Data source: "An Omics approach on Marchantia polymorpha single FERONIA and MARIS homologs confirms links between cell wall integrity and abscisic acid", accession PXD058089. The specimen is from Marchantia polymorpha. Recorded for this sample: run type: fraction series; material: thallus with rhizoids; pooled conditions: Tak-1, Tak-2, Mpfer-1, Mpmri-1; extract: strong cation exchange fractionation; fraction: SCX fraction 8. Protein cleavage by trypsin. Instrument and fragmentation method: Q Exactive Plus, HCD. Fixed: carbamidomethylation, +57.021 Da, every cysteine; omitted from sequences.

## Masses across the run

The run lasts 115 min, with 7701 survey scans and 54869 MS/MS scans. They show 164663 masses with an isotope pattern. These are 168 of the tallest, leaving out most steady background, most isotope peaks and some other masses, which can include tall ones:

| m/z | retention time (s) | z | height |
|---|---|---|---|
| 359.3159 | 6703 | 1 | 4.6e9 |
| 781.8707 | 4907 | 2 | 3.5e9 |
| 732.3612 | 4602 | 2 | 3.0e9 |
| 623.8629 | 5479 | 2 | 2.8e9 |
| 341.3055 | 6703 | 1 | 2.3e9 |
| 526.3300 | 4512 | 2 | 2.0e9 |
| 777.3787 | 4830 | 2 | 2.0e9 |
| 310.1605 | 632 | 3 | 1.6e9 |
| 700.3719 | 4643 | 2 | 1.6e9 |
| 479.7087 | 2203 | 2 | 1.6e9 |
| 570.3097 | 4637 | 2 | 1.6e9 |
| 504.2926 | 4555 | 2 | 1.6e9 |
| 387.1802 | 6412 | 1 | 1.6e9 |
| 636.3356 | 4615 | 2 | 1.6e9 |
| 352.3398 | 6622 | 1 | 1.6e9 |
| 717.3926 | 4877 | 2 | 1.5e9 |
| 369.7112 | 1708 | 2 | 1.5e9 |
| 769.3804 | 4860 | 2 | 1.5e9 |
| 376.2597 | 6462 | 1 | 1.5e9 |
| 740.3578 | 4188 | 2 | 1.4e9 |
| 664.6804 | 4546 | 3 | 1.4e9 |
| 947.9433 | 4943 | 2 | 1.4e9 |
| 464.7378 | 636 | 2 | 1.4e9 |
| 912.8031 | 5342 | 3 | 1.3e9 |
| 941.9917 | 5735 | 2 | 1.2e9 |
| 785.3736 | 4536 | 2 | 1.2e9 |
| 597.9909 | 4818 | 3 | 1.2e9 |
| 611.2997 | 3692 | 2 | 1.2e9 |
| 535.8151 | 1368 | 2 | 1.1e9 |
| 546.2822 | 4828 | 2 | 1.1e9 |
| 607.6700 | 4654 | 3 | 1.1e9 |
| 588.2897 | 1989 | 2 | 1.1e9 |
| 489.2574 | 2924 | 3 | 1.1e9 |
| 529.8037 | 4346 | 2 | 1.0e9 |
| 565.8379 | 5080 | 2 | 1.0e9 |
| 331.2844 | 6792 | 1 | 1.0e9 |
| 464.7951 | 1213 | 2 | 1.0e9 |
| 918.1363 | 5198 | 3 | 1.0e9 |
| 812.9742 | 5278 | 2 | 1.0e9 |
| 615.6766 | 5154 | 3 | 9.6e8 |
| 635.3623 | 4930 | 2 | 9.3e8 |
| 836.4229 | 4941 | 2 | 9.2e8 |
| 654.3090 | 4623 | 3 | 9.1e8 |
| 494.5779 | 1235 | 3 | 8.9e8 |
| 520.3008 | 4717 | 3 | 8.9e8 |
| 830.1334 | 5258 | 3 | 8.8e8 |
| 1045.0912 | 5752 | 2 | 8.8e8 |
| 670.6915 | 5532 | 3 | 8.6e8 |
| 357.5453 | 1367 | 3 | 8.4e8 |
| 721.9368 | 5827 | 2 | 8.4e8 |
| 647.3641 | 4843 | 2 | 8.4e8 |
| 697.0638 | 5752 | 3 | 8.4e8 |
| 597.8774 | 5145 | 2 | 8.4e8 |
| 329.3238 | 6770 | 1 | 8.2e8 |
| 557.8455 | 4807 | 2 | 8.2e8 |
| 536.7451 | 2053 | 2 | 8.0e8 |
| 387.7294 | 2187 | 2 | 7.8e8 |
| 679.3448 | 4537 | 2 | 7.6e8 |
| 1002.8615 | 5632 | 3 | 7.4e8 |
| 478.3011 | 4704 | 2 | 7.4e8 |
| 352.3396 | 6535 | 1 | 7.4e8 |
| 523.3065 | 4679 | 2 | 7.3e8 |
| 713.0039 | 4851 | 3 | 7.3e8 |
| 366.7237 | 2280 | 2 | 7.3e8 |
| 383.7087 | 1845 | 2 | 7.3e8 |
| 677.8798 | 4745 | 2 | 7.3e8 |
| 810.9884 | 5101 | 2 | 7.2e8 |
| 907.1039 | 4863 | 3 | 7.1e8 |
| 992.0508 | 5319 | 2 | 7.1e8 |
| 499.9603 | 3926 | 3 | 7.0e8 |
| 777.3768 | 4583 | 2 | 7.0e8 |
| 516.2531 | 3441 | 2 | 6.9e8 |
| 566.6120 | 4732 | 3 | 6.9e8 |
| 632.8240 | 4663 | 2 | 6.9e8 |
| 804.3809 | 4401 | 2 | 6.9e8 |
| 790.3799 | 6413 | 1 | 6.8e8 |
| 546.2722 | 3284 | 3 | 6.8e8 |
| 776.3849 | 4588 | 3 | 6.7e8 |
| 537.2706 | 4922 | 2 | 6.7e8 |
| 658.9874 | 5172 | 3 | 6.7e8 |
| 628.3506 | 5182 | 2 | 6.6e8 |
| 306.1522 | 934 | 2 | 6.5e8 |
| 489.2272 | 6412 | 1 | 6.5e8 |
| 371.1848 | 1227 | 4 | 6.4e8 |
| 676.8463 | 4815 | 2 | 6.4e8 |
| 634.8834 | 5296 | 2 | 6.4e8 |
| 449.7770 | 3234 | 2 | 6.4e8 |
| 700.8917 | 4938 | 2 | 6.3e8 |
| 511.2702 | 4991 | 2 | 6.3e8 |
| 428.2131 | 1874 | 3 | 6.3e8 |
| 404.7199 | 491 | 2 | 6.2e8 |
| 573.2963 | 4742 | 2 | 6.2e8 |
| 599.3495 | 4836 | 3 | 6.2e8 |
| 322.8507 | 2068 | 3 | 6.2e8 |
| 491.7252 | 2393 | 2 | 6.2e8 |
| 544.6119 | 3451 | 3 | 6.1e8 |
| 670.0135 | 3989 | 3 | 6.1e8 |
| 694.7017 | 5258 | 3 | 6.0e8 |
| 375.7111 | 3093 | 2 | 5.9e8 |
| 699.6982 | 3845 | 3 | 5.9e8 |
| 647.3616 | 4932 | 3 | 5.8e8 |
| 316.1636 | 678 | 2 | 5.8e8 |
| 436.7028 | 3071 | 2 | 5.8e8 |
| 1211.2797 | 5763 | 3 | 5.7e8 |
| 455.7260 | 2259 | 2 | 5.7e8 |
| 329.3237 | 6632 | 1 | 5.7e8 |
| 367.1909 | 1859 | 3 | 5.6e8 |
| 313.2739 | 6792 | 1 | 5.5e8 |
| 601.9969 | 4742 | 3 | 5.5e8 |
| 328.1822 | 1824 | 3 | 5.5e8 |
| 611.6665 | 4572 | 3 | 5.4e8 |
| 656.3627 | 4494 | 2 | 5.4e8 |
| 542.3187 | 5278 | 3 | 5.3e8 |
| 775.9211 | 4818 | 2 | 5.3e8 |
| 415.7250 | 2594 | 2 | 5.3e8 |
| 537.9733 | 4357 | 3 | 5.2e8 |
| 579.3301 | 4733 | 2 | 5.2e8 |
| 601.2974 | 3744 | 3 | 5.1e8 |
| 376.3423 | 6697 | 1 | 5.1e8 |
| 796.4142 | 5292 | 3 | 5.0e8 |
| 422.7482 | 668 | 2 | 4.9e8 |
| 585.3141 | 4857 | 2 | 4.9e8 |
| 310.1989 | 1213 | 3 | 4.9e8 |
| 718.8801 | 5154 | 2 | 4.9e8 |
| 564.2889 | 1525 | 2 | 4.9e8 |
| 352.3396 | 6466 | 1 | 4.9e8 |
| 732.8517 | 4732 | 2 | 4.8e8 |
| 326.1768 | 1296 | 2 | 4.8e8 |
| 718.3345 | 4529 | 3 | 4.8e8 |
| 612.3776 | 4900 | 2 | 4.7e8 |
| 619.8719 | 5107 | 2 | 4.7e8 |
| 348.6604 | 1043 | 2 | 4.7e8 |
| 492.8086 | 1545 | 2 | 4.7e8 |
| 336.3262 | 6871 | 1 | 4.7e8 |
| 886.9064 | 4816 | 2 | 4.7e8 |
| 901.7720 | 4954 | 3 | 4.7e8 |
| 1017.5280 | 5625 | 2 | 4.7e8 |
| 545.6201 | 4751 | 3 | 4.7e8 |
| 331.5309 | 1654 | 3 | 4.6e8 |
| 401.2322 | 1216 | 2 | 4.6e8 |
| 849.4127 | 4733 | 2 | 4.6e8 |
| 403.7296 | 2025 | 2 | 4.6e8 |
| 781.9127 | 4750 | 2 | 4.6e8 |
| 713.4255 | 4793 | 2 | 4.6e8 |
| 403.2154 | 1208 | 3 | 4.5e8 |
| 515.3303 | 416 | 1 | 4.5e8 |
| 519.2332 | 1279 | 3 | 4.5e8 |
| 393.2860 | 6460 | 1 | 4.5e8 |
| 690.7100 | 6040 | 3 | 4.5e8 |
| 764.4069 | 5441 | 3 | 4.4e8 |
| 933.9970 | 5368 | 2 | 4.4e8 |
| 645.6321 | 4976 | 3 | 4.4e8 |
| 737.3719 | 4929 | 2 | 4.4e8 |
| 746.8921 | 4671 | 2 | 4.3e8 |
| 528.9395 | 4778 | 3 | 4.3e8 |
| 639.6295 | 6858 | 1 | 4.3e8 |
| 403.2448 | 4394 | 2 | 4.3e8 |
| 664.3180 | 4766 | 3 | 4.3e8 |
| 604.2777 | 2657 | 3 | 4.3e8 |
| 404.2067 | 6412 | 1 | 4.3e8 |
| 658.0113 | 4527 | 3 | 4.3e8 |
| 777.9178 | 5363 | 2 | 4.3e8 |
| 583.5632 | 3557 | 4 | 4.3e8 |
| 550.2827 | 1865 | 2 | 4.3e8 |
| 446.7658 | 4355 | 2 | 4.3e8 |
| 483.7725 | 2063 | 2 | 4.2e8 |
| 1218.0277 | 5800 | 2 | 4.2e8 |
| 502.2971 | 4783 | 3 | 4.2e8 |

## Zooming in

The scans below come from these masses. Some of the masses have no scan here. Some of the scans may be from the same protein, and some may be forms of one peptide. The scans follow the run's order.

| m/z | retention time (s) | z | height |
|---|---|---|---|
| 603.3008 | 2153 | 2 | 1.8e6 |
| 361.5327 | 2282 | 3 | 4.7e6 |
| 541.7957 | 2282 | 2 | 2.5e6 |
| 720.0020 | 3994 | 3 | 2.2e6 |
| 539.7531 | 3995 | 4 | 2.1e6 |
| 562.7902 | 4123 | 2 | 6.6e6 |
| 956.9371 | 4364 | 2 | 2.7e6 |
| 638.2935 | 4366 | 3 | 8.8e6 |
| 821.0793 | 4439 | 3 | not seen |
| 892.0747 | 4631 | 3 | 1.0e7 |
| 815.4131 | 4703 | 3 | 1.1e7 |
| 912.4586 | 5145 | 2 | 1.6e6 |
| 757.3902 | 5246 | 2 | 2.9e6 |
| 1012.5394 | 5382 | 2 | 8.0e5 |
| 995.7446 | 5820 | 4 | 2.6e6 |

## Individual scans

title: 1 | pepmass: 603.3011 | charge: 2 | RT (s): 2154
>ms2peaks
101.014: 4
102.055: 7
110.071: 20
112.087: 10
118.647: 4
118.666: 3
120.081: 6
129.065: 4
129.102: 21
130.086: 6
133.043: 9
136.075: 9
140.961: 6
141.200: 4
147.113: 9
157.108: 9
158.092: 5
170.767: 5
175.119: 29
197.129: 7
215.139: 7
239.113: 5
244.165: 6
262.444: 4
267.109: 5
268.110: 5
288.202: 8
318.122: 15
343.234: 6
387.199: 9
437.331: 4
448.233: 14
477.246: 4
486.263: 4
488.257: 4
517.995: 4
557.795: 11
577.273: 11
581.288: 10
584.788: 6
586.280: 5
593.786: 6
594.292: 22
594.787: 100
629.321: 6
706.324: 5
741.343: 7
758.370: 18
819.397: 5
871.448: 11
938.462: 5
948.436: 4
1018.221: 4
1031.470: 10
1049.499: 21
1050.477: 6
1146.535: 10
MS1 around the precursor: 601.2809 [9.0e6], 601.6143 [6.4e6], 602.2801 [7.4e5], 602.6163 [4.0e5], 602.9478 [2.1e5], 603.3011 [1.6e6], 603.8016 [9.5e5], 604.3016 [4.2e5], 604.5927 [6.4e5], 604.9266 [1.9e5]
Annotated peaks: y1 = 175.119 | y3 = 448.233 | y4 = 577.273 | y5 = 706.324 | y6 = 819.397 | y7 = 948.436 | y8 = 1049.499 | b3 = 387.199 | b5 = 629.321 | b6 = 758.370 | b7 = 871.448 | b8 = 1031.470 | y1-H2O = 157.108 | y1-NH3 = 158.092 | y2-NH3 = 318.122 | b6-NH3 = 741.343 | prec-H2O++ = 594.292 | prec-NH3++ = 594.787 | imm. E = 102.055 | imm. R-NH3 = 112.087 | imm. C(cam) = 133.043
Putative IDs:
- RTELEEICR	99%
Protein: Uncharacterized protein (MARPO_0064s0049, A0A2R6WR94)

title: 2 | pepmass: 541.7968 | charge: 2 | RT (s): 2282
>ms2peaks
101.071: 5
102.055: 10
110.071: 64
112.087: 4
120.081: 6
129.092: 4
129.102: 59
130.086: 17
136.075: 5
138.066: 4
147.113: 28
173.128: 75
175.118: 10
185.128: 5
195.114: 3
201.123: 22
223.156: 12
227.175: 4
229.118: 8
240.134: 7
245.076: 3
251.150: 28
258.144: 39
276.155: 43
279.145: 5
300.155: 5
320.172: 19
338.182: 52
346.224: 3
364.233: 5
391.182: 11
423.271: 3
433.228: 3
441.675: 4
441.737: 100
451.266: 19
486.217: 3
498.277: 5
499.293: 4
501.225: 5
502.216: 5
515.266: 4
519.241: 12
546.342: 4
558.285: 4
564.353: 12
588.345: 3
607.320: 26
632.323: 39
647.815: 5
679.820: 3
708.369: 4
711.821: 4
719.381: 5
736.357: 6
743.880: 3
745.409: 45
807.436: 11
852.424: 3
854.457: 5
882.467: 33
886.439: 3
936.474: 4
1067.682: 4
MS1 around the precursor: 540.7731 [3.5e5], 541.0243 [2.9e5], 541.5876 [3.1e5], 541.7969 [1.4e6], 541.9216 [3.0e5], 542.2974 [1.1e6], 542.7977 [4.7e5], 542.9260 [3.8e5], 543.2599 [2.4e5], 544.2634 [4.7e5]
Annotated peaks: y1 = 147.113 | y2 = 276.155 | y3 = 391.182 | y4 = 519.241 | y5 = 632.323 | y6 = 745.409 | y7 = 882.467 | y7++ = 441.737 | y8++ = 498.277 | b2 = 201.123 | b3 = 338.182 | b4 = 451.266 | b5 = 564.353 | b7 = 807.436 | b8 = 936.474 | y1-H2O = 129.102 | y1-NH3 = 130.086 | y2-H2O = 258.144 | y4-H2O = 501.225 | y4-NH3 = 502.216 | y7-NH3++ = 433.228 | b3-H2O = 320.172 | b5-H2O = 546.342 | a2 = 173.128 | a4 = 423.271 | int(IH-CO) = 223.156 | int(LL) = 227.175 | int(DE) = 245.076 | int(IH) = 251.150 | int(IHL) = 364.233 | int(LQDE) = 486.217 | imm. Q = 101.071 | imm. E = 102.055 | imm. H = 110.071
Putative IDs:
- SIHLLQDEK	99%
Protein: Uncharacterized protein (MARPO_0064s0049, A0A2R6WR94)

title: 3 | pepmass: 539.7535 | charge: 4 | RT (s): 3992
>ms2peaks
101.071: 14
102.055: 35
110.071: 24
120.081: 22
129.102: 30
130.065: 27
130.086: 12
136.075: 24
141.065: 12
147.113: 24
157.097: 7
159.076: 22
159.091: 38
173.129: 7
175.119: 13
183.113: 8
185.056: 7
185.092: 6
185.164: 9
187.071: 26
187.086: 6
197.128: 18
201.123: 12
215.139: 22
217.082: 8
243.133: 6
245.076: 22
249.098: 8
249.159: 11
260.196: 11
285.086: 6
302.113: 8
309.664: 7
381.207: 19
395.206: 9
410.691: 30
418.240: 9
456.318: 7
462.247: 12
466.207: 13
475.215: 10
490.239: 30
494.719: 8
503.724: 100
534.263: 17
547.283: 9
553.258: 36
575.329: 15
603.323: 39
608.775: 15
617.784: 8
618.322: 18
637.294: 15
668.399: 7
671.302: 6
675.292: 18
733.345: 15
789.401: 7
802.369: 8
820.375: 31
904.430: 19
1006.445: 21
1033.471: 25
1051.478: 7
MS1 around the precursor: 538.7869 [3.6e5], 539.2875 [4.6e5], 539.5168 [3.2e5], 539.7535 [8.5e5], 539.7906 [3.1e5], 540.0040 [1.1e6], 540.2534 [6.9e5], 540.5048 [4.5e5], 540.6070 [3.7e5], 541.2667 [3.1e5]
Annotated peaks: y1 = 147.113 | y3 = 418.240 | y4 = 547.283 | y5 = 618.322 | y5++ = 309.664 | y6 = 733.345 | y7 = 820.375 | y7++ = 410.691 | y8++ = 475.215 | y9 = 1006.445 | y9++ = 503.724 | y10++ = 553.258 | y11++ = 617.784 | y12++ = 675.292 | b2 = 243.133 | b8 = 1051.478 | y1-H2O = 129.102 | y1-NH3 = 130.086 | y7-H2O = 802.369 | y8-H2O++ = 466.207 | y9-H2O++ = 494.719 | y11-H2O++ = 608.775 | b4-H2O = 490.239 | b5-H2O = 603.323 | b6-H2O = 789.401 | b6-H2O++ = 395.206 | b7-H2O = 904.430 | b8-H2O = 1033.471 | a1 = 102.055 | a2 = 215.139 | int(VG) = 157.097 | int(GE-CO) = 159.076 | int(GE) = 187.071 | int(ES) = 217.082 | int(DE) = 245.076 | int(WD) = 302.113 | imm. Q = 101.071 | imm. H = 110.071 | imm. W = 159.091
Putative IDs:
- ELQHIWDEVGESDAERDK	99%
Protein: Uncharacterized protein (MARPO_0064s0049, A0A2R6WR94)

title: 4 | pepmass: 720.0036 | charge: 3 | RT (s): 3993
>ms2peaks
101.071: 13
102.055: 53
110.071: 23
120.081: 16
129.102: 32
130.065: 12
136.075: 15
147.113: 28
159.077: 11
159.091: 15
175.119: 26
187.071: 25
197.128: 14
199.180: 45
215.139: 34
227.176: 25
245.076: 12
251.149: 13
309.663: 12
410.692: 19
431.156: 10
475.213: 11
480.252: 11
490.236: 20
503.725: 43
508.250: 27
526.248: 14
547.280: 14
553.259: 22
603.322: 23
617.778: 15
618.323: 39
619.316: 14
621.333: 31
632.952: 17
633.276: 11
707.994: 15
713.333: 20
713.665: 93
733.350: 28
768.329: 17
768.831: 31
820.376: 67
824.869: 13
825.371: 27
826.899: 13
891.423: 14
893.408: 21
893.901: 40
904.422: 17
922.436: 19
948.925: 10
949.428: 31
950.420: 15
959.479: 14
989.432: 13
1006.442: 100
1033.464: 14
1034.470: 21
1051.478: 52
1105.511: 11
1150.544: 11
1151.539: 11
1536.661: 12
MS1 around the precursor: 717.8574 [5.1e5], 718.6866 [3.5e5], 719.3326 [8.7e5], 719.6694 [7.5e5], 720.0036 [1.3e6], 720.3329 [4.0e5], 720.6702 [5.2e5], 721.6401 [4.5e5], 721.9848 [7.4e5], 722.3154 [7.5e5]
Annotated peaks: y1 = 147.113 | y4 = 547.280 | y5 = 618.323 | y5++ = 309.663 | y6 = 733.350 | y7 = 820.376 | y7++ = 410.692 | y8 = 949.428 | y8++ = 475.213 | y9 = 1006.442 | y9++ = 503.725 | y10 = 1105.511 | y10++ = 553.259 | y11++ = 617.778 | y13++ = 768.329 | y14++ = 824.869 | y15++ = 893.408 | b4 = 508.250 | b5 = 621.333 | b7 = 922.436 | b8 = 1051.478 | b8++ = 526.248 | b9 = 1150.544 | y1-H2O = 129.102 | y16-NH3++ = 948.925 | b4-H2O = 490.236 | b5-H2O = 603.322 | b7-H2O = 904.422 | b8-H2O = 1033.464 | b8-NH3 = 1034.470 | a1 = 102.055 | a2 = 215.139 | a4 = 480.252 | prec-H2O+++ = 713.333 | prec-NH3+++ = 713.665 | int(GE-CO) = 159.077 | int(GE) = 187.071 | int(DE) = 245.076 | int(HI) = 251.149 | int(WDE) = 431.156 | imm. Q = 101.071 | imm. H = 110.071 | imm. W = 159.091 | y13++ iso1 = 768.831 | y14++ iso1 = 825.371 | b9 iso1 = 1151.539
Putative IDs:
- ELQHIWDEVGESDAERDK with an M+2 precursor	99%
Protein: Uncharacterized protein (MARPO_0064s0049, A0A2R6WR94)

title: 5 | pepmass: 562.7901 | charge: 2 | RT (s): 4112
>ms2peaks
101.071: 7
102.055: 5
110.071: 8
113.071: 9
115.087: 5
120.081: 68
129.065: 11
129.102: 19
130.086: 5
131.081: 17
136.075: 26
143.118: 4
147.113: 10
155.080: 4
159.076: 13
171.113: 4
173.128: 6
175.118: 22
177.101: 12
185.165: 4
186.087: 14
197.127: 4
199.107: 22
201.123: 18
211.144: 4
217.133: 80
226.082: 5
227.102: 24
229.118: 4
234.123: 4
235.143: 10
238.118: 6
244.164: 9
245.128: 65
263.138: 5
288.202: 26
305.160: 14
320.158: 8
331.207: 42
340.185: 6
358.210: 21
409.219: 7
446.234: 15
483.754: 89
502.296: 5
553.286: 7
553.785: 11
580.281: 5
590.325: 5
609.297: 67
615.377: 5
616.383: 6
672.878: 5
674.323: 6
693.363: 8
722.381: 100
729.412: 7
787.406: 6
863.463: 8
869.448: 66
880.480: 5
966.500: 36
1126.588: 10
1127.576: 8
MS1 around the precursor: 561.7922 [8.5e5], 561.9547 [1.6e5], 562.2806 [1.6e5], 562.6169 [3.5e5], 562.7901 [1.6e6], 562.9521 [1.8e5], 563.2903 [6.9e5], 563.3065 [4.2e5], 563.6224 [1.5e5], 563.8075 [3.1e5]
Annotated peaks: y1 = 175.118 | y3 = 331.207 | y4 = 446.234 | y5 = 609.297 | y6 = 722.381 | y7 = 869.448 | y8 = 966.500 | y8++ = 483.754 | b2 = 159.076 | b3-H2O = 238.118 | a2 = 131.081 | prec-H2O++ = 553.785 | int(TP-CO) = 171.113 | int(TP) = 199.107 | int(PF-CO) = 217.133 | int(PF) = 245.128 | int(PFL) = 358.210 | imm. F = 120.081 | imm. Y = 136.075
Putative IDs:
- GTPFLYDGVR	99%
Protein: Uncharacterized protein (MARPO_0064s0049, A0A2R6WR94)

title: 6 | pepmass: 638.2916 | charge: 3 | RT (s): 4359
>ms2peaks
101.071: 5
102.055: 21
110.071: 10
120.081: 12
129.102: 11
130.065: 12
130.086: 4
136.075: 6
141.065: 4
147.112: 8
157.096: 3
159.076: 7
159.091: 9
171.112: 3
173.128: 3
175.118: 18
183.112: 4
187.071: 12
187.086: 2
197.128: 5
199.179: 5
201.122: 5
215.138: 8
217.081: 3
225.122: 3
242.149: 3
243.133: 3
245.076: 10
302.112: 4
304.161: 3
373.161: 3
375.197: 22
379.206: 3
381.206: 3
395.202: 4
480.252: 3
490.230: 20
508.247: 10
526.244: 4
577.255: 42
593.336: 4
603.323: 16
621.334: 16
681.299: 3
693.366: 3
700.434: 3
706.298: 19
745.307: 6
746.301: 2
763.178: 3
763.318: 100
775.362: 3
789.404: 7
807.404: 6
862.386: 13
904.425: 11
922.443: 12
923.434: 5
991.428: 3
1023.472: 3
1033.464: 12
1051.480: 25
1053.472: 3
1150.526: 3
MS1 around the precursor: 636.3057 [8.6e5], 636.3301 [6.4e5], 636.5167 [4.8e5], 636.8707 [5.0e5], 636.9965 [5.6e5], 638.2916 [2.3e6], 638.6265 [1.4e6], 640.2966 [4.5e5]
Against scan 3, the neutral mass is about 243.13 Da lighter. Shared peaks include that scan's b2 and b8. Shifted by that mass: scan 3's y5 to 375.197 (y3 here), y7 to 577.255 (y5 here), y9 to 763.318 (y7 here).
Annotated peaks: y1 = 175.118 | y2 = 304.161 | y3 = 375.197 | y5 = 577.255 | y6 = 706.298 | y7 = 763.318 | y8 = 862.386 | y9 = 991.428 | b2 = 243.133 | b4 = 508.247 | b5 = 621.334 | b6 = 807.404 | b7 = 922.443 | b8 = 1051.480 | b8++ = 526.244 | y7-H2O = 745.307 | y7-H2O++ = 373.161 | b2-H2O = 225.122 | b5-H2O = 603.323 | b6-H2O = 789.404 | b6-H2O++ = 395.202 | b7-H2O = 904.425 | b8-H2O = 1033.464 | a1 = 102.055 | a2 = 215.138 | a4 = 480.252 | a5 = 593.336 | int(VG-CO) = 129.102 | int(VG) = 157.096 | int(GE-CO) = 159.076 | int(GE) = 187.071 | int(ES) = 217.081 | int(LQ) = 242.149 | int(DE) = 245.076 | int(WD) = 302.112 | int(LQH) = 379.206 | imm. Q = 101.071 | imm. H = 110.071 | imm. W = 159.091
Putative IDs:
- ELQHIWDEVGESDAER	99%
Protein: Uncharacterized protein (MARPO_0064s0049, A0A2R6WR94)

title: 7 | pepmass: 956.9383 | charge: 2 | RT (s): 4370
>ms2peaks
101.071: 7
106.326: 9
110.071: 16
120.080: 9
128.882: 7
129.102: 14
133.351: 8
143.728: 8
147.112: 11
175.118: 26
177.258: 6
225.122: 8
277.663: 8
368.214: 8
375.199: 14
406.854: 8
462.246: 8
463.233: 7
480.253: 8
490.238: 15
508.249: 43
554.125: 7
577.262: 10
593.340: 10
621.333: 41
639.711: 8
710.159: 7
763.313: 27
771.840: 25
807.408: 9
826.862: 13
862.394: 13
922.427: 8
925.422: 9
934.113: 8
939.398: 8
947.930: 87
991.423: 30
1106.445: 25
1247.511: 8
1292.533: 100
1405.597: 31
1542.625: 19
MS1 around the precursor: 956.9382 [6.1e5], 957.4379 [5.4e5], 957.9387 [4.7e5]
The same neutral mass as scan 6, at another charge and at about the same time. Shared peaks include scan 6's b6, b7, y1, y3, y5, y7, y8 and y9.
Annotated peaks: y1 = 175.118 | y3 = 375.199 | y5 = 577.262 | y7 = 763.313 | y8 = 862.394 | y9 = 991.423 | y10 = 1106.445 | y11 = 1292.533 | y12 = 1405.597 | y13++ = 771.840 | b4 = 508.249 | b5 = 621.333 | b6 = 807.408 | b7 = 922.427 | y14-H2O++ = 826.862 | b2-H2O = 225.122 | b4-H2O = 490.238 | a4 = 480.253 | a5 = 593.340 | prec-H2O++ = 947.930 | imm. Q = 101.071 | imm. H = 110.071
Putative IDs:
- ELQHIWDEVGESDAER	99%
Protein: Uncharacterized protein (MARPO_0064s0049, A0A2R6WR94)

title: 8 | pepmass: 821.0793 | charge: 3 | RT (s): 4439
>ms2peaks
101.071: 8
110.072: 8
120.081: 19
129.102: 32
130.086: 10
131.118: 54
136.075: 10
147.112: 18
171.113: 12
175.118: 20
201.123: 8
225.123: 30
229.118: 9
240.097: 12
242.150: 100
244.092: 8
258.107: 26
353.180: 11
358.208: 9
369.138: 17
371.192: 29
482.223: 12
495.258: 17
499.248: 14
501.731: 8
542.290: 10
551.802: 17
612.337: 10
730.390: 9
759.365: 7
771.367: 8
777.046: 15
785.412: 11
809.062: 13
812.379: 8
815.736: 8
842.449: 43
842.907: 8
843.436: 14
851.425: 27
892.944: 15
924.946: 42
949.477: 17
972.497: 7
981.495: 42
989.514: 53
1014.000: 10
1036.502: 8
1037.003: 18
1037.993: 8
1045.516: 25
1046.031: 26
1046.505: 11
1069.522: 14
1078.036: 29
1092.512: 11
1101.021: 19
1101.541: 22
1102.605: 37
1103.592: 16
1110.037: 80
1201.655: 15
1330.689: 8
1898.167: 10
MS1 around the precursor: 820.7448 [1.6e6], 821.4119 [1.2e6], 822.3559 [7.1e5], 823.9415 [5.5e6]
Annotated peaks: y1 = 147.112 | y3 = 358.208 | y5 = 542.290 | y7 = 785.412 | y8 = 842.449 | y9 = 989.514 | y9++ = 495.258 | y10 = 1102.605 | y10++ = 551.802 | y11 = 1201.655 | y12 = 1330.689 | y15++ = 851.425 | y16++ = 924.946 | y17++ = 981.495 | y18++ = 1045.516 | y19++ = 1110.037 | b2 = 242.150 | b3 = 371.192 | b4 = 499.248 | b5 = 612.337 | b6 = 759.365 | y1-H2O = 129.102 | y1-NH3 = 130.086 | y9-NH3 = 972.497 | y15-NH3++ = 842.907 | y16-CH4SO++ = 892.944 | y18-H2O++ = 1036.502 | y18-NH3++ = 1037.003 | y19-CH4SO++ = 1078.036 | y19-H2O++ = 1101.021 | y19-NH3++ = 1101.541 | b2-NH3 = 225.123 | b3-H2O = 353.180 | b4-NH3 = 482.223 | int(EV-CO) = 201.123 | int(EV) = 229.118 | int(QE-H2O) = 240.097 | int(NE) = 244.092 | int(QE) = 258.107 | imm. Q = 101.071 | imm. F = 120.081
Putative IDs:
- LQEQLM[Oxidation]NEQEVLFGSRPSPNK with an M+1 precursor	99%
Protein: Uncharacterized protein (MARPO_0064s0049, A0A2R6WR94)

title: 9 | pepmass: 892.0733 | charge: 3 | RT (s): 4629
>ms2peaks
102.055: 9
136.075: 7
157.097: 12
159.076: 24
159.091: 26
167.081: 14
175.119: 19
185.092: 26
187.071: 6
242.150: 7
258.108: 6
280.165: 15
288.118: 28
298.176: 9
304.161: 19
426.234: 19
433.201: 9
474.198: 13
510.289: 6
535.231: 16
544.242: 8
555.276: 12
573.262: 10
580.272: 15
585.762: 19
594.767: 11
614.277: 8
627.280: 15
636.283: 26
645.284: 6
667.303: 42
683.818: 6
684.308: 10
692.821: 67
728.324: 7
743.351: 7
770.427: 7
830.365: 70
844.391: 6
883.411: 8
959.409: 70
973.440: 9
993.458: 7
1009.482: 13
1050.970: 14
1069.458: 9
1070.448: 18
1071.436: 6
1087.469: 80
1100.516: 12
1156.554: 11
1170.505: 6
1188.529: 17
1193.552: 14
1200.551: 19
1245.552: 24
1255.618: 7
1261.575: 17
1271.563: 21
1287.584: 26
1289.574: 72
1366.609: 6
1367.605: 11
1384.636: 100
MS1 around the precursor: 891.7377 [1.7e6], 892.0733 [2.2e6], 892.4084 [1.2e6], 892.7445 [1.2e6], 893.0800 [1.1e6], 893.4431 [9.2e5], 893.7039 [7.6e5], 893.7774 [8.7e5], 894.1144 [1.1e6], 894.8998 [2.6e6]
Annotated peaks: y1 = 175.119 | y2 = 304.161 | y3 = 433.201 | y4 = 580.272 | y5 = 667.303 | y6 = 830.365 | y7 = 959.409 | y9 = 1200.551 | y10 = 1287.584 | y11 = 1384.636 | y11++ = 692.821 | y12++ = 743.351 | y16++ = 993.458 | y17++ = 1050.970 | y18++ = 1100.516 | y19++ = 1193.552 | b2 = 159.076 | b3 = 288.118 | b4 = 474.198 | b5 = 573.262 | b7 = 844.391 | b8 = 973.440 | b9 = 1087.469 | b9++ = 544.242 | b10 = 1188.529 | b10++ = 594.767 | b11 = 1289.574 | b11++ = 645.284 | y11-NH3 = 1367.605 | y11-H2O++ = 683.818 | y11-NH3++ = 684.308 | b9-H2O = 1069.458 | b9-NH3 = 1070.448 | b9-H2O++ = 535.231 | b10-H2O = 1170.505 | b10-H2O++ = 585.762 | b11-H2O = 1271.563 | b11-H2O++ = 636.283 | b13-H2O++ = 728.324 | a11 = 1261.575 | int(PS-CO) = 157.097 | int(PS-H2O) = 167.081 | int(PS) = 185.092 | int(GE) = 187.071 | int(LQ) = 242.150 | int(QE) = 258.108 | int(PSL-H2O) = 280.165 | int(PSL) = 298.176 | int(PSLQ) = 426.234 | int(PSLQE) = 555.276 | imm. E = 102.055 | imm. Y = 136.075 | imm. W = 159.091
Putative IDs:
- TGEWVDRENTTPSLQEYSFEER with an M+1 precursor	99%
Protein: Uncharacterized protein (MARPO_0064s0049, A0A2R6WR94)

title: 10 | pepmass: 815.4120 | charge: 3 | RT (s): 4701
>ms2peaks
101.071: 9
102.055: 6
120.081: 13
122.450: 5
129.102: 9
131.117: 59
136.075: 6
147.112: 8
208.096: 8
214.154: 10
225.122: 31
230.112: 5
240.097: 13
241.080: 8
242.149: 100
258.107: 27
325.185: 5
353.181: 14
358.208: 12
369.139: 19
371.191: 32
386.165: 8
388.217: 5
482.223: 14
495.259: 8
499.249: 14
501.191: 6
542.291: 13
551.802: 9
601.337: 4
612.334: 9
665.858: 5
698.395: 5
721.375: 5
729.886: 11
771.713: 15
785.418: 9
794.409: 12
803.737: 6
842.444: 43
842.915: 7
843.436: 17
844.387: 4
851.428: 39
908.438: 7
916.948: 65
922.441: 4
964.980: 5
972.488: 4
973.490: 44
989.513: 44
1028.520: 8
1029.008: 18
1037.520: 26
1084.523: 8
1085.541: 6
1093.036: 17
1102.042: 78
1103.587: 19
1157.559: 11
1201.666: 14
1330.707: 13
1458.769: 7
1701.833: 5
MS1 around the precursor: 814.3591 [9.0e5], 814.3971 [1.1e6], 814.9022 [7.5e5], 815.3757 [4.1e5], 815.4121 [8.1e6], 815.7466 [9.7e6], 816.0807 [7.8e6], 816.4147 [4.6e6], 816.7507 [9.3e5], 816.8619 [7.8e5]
Annotated peaks: y1 = 147.112 | y3 = 358.208 | y5 = 542.291 | y6 = 698.395 | y7 = 785.418 | y8 = 842.444 | y9 = 989.513 | y9++ = 495.259 | y10++ = 551.802 | y11 = 1201.666 | y11++ = 601.337 | y12 = 1330.707 | y12++ = 665.858 | y13 = 1458.769 | y13++ = 729.886 | y14++ = 794.409 | y15++ = 851.428 | y16++ = 916.948 | y17++ = 973.490 | y18++ = 1037.520 | y19++ = 1102.042 | b2 = 242.149 | b3 = 371.191 | b4 = 499.249 | b5 = 612.334 | y1-H2O = 129.102 | y9-NH3 = 972.488 | y13-NH3++ = 721.375 | y15-NH3++ = 842.915 | y16-NH3++ = 908.438 | y17-NH3++ = 964.980 | y18-H2O++ = 1028.520 | y18-NH3++ = 1029.008 | y19-H2O++ = 1093.036 | y20-NH3++ = 1157.559 | b2-NH3 = 225.122 | b3-H2O = 353.181 | b4-NH3 = 482.223 | a2 = 214.154 | int(QE-CO) = 230.112 | int(QE-H2O) = 240.097 | int(QE) = 258.107 | int(QEQ) = 386.165 | int(NEQE) = 501.191 | imm. Q = 101.071 | imm. E = 102.055 | imm. F = 120.081
Putative IDs:
- LQEQLMNEQEVLFGSRPSPNK	99%
Protein: Uncharacterized protein (MARPO_0064s0049, A0A2R6WR94)

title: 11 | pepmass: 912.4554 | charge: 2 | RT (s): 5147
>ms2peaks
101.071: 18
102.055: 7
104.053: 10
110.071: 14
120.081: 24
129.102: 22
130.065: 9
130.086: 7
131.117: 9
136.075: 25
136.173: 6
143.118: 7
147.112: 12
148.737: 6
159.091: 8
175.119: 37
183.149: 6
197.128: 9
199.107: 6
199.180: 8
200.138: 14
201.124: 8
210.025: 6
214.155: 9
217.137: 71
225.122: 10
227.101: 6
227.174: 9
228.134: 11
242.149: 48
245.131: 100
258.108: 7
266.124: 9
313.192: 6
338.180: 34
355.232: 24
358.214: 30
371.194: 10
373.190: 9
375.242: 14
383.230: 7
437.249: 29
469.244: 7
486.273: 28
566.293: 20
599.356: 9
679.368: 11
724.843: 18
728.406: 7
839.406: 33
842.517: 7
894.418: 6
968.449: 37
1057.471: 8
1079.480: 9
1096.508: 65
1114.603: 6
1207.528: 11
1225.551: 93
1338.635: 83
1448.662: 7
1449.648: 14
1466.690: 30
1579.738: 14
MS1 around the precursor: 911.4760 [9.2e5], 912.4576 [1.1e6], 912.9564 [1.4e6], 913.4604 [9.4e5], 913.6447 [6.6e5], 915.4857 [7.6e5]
Annotated peaks: y1 = 175.119 | y2 = 338.180 | y3 = 437.249 | y4 = 566.293 | y6 = 839.406 | y7 = 968.449 | y8 = 1096.508 | y9 = 1225.551 | y10 = 1338.635 | y11 = 1466.690 | b2 = 245.131 | b3 = 358.214 | b4 = 486.273 | b5 = 599.356 | b6 = 728.406 | y8-NH3 = 1079.480 | y9-H2O = 1207.528 | y11-H2O++ = 724.843 | b4-NH3 = 469.244 | a2 = 217.137 | int(LL-CO) = 199.180 | int(LQ-CO) = 214.155 | int(LL) = 227.174 | int(LQ) = 242.149 | int(EQ) = 258.108 | int(LLQ) = 355.232 | int(QLE) = 371.194 | imm. Q = 101.071 | imm. E = 102.055 | imm. M = 104.053 | imm. Y = 136.075
Putative IDs:
- MLLQLEQECLEVYR	99%
Protein: Uncharacterized protein (MARPO_0064s0049, A0A2R6WR94)

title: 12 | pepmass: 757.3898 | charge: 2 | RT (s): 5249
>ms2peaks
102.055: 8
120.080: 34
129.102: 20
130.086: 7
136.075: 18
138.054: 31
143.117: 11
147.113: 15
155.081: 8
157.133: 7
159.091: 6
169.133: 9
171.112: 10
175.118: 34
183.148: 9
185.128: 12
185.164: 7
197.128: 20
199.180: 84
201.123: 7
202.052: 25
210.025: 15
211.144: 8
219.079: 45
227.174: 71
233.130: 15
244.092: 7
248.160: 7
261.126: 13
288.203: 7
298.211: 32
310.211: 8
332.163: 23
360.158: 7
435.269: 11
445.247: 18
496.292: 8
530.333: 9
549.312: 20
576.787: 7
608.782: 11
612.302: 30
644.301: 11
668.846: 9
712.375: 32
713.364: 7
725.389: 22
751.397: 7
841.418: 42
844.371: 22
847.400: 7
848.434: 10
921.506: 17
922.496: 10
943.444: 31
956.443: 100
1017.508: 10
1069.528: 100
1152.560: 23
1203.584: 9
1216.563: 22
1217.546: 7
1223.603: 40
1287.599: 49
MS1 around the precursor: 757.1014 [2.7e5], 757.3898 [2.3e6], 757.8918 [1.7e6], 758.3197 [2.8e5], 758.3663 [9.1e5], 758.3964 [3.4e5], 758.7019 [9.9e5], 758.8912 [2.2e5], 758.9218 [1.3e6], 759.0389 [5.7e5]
Annotated peaks: y1 = 175.118 | y2 = 288.203 | y3 = 435.269 | y4 = 549.312 | y5 = 712.375 | y6 = 841.418 | y7 = 956.443 | y8 = 1069.528 | y9 = 1216.563 | y9++ = 608.782 | y10 = 1287.599 | y10++ = 644.301 | b2 = 227.174 | b3 = 298.211 | b4 = 445.247 | y9-CH4SO = 1152.560 | y9-CH4SO++ = 576.787 | y10-CH4SO = 1223.603 | y10-CH4SO++ = 612.302 | a2 = 199.180 | prec-CH4SO++ = 725.389 | int(LA-CO) = 157.133 | int(LA) = 185.128 | int(AM[Oxidation]) = 219.079 | int(M[Oxidation]L-CO) = 233.130 | int(M[Oxidation]L) = 261.126 | int(LAM[Oxidation]) = 332.163 | imm. E = 102.055 | imm. F = 120.080 | imm. Y = 136.075
Putative IDs:
- LLAM[Oxidation]LDEYNFLR	99%
Protein: Uncharacterized protein (MARPO_0064s0049, A0A2R6WR94)

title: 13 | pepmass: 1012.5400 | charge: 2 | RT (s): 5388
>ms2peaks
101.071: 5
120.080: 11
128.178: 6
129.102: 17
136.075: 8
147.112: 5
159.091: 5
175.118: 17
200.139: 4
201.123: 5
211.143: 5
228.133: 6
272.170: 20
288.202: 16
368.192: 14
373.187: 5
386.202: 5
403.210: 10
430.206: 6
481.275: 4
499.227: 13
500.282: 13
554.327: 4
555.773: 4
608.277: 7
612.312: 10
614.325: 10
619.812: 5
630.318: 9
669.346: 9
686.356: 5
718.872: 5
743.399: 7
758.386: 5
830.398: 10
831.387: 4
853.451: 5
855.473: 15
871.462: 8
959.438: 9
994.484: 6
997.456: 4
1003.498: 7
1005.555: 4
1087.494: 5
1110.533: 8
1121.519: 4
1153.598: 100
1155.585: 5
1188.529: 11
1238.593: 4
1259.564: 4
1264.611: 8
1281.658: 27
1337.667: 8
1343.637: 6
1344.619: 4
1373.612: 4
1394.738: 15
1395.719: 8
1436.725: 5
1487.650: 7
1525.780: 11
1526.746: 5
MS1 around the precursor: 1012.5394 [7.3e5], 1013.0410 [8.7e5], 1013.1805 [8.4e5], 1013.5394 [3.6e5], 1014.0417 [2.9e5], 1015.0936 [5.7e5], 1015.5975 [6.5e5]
Annotated peaks: y1 = 175.118 | y2 = 272.170 | y3 = 403.210 | y7 = 855.473 | y10 = 1153.598 | y11 = 1281.658 | y12 = 1394.738 | y13 = 1525.780 | b2 = 201.123 | b7 = 630.318 | b9 = 871.462 | b6-H2O = 481.275 | b7-H2O = 612.312 | b9-H2O = 853.451 | int(LGG) = 228.133 | int(MLQ) = 373.187 | imm. Q = 101.071
Putative IDs:
- LSLGGAMLQPSNPELLMPR	99%
Protein: Uncharacterized protein (MARPO_0064s0049, A0A2R6WR94)
Apparently also in the isolation window: KPTEGPQQMIQVVLNNATQETDNPDLR (3+), giving y2 = 288.202 | y4 = 500.282 | y5 = 614.325 | y7 = 830.398 | y8 = 959.438 | y9 = 1087.494

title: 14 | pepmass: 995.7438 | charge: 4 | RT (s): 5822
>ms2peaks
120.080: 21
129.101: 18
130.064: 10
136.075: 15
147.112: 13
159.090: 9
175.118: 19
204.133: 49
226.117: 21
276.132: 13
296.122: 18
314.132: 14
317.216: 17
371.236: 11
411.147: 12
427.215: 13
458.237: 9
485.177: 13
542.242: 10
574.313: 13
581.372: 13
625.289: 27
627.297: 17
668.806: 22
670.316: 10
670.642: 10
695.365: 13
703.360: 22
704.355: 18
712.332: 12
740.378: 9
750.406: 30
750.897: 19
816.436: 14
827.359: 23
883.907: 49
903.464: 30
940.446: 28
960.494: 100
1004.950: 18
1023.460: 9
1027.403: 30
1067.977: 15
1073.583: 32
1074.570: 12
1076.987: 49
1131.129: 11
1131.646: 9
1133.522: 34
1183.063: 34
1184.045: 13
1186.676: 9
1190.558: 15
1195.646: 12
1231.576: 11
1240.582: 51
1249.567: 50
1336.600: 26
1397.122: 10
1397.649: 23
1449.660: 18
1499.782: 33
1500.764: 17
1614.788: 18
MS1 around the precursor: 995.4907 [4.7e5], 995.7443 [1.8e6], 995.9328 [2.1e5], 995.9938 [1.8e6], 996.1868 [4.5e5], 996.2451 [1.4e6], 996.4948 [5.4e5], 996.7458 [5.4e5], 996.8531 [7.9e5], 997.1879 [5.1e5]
Annotated peaks: y1 = 147.112 | y2 = 204.133 | y3 = 317.216 | y5 = 574.313 | y6 = 703.360 | y7 = 816.436 | y8 = 903.464 | y9 = 960.494 | y10 = 1073.583 | y11 = 1186.676 | y14 = 1499.782 | y14++ = 750.406 | y15 = 1614.788 | b4 = 485.177 | b10 = 1027.403 | b16++ = 827.359 | b17++ = 883.907 | b18++ = 940.446 | b18+++ = 627.297 | b19++ = 1004.950 | b19+++ = 670.316 | b21++ = 1076.987 | b22++ = 1133.522 | b23++ = 1183.063 | b24++ = 1240.582 | b27++ = 1397.122 | y1-H2O = 129.101 | b21-H2O++ = 1067.977 | b24-H2O++ = 1231.576 | int(PSE-H2O) = 296.122 | int(PSE) = 314.132 | int(PSEL) = 427.215
Putative IDs:
- AHM[Oxidation]EPDASTAPDKTNALIESGIVDPSELLGSLEEQIGK with an M+1 precursor	90%
- AH[Oxidation]MEPDASTAPDKTNALIESGIVDPSELLGSLEEQIGK with an M+1 precursor	5%
The site of the modification is ambiguous.
Protein: Uncharacterized protein (MARPO_0064s0049, A0A2R6WR94)

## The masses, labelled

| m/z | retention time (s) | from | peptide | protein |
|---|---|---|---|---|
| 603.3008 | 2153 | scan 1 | RTELEEICR | Uncharacterized protein (A0A2R6WR94) |
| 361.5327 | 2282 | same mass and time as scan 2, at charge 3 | SIHLLQDEK | Uncharacterized protein (A0A2R6WR94) |
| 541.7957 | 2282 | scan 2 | SIHLLQDEK | Uncharacterized protein (A0A2R6WR94) |
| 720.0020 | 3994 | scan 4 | ELQHIWDEVGESDAERDK with an M+2 precursor | Uncharacterized protein (A0A2R6WR94) |
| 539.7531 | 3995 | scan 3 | ELQHIWDEVGESDAERDK | Uncharacterized protein (A0A2R6WR94) |
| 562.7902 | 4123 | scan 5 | GTPFLYDGVR | Uncharacterized protein (A0A2R6WR94) |
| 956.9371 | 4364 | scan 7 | ELQHIWDEVGESDAER | Uncharacterized protein (A0A2R6WR94) |
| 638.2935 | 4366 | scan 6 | ELQHIWDEVGESDAER | Uncharacterized protein (A0A2R6WR94) |
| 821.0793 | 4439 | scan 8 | LQEQLM[Oxidation]NEQEVLFGSRPSPNK with an M+1 precursor | Uncharacterized protein (A0A2R6WR94) |
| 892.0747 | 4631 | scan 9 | TGEWVDRENTTPSLQEYSFEER with an M+1 precursor | Uncharacterized protein (A0A2R6WR94) |
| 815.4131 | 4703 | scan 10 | LQEQLMNEQEVLFGSRPSPNK | Uncharacterized protein (A0A2R6WR94) |
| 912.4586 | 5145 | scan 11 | MLLQLEQECLEVYR | Uncharacterized protein (A0A2R6WR94) |
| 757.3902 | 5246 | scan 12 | LLAM[Oxidation]LDEYNFLR | Uncharacterized protein (A0A2R6WR94) |
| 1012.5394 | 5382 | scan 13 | LSLGGAMLQPSNPELLMPR | Uncharacterized protein (A0A2R6WR94) |
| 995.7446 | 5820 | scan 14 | AHM[Oxidation]EPDASTAPDKTNALIESGIVDPSELLGSLEEQIGK with an M+1 precursor (site uncertain) | Uncharacterized protein (A0A2R6WR94) |

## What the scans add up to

- Scans 1, 2, 3, 4, 5, 6, 7, 8, 9, 10, 11, 12, 13 and 14: 11 peptides of Uncharacterized protein (MARPO_0064s0049, A0A2R6WR94). These scans cover residues 18-49, 228-236, 318-326, 328-365, 445-466, 482-502, 529-547 and 655-676 of its 694 residues.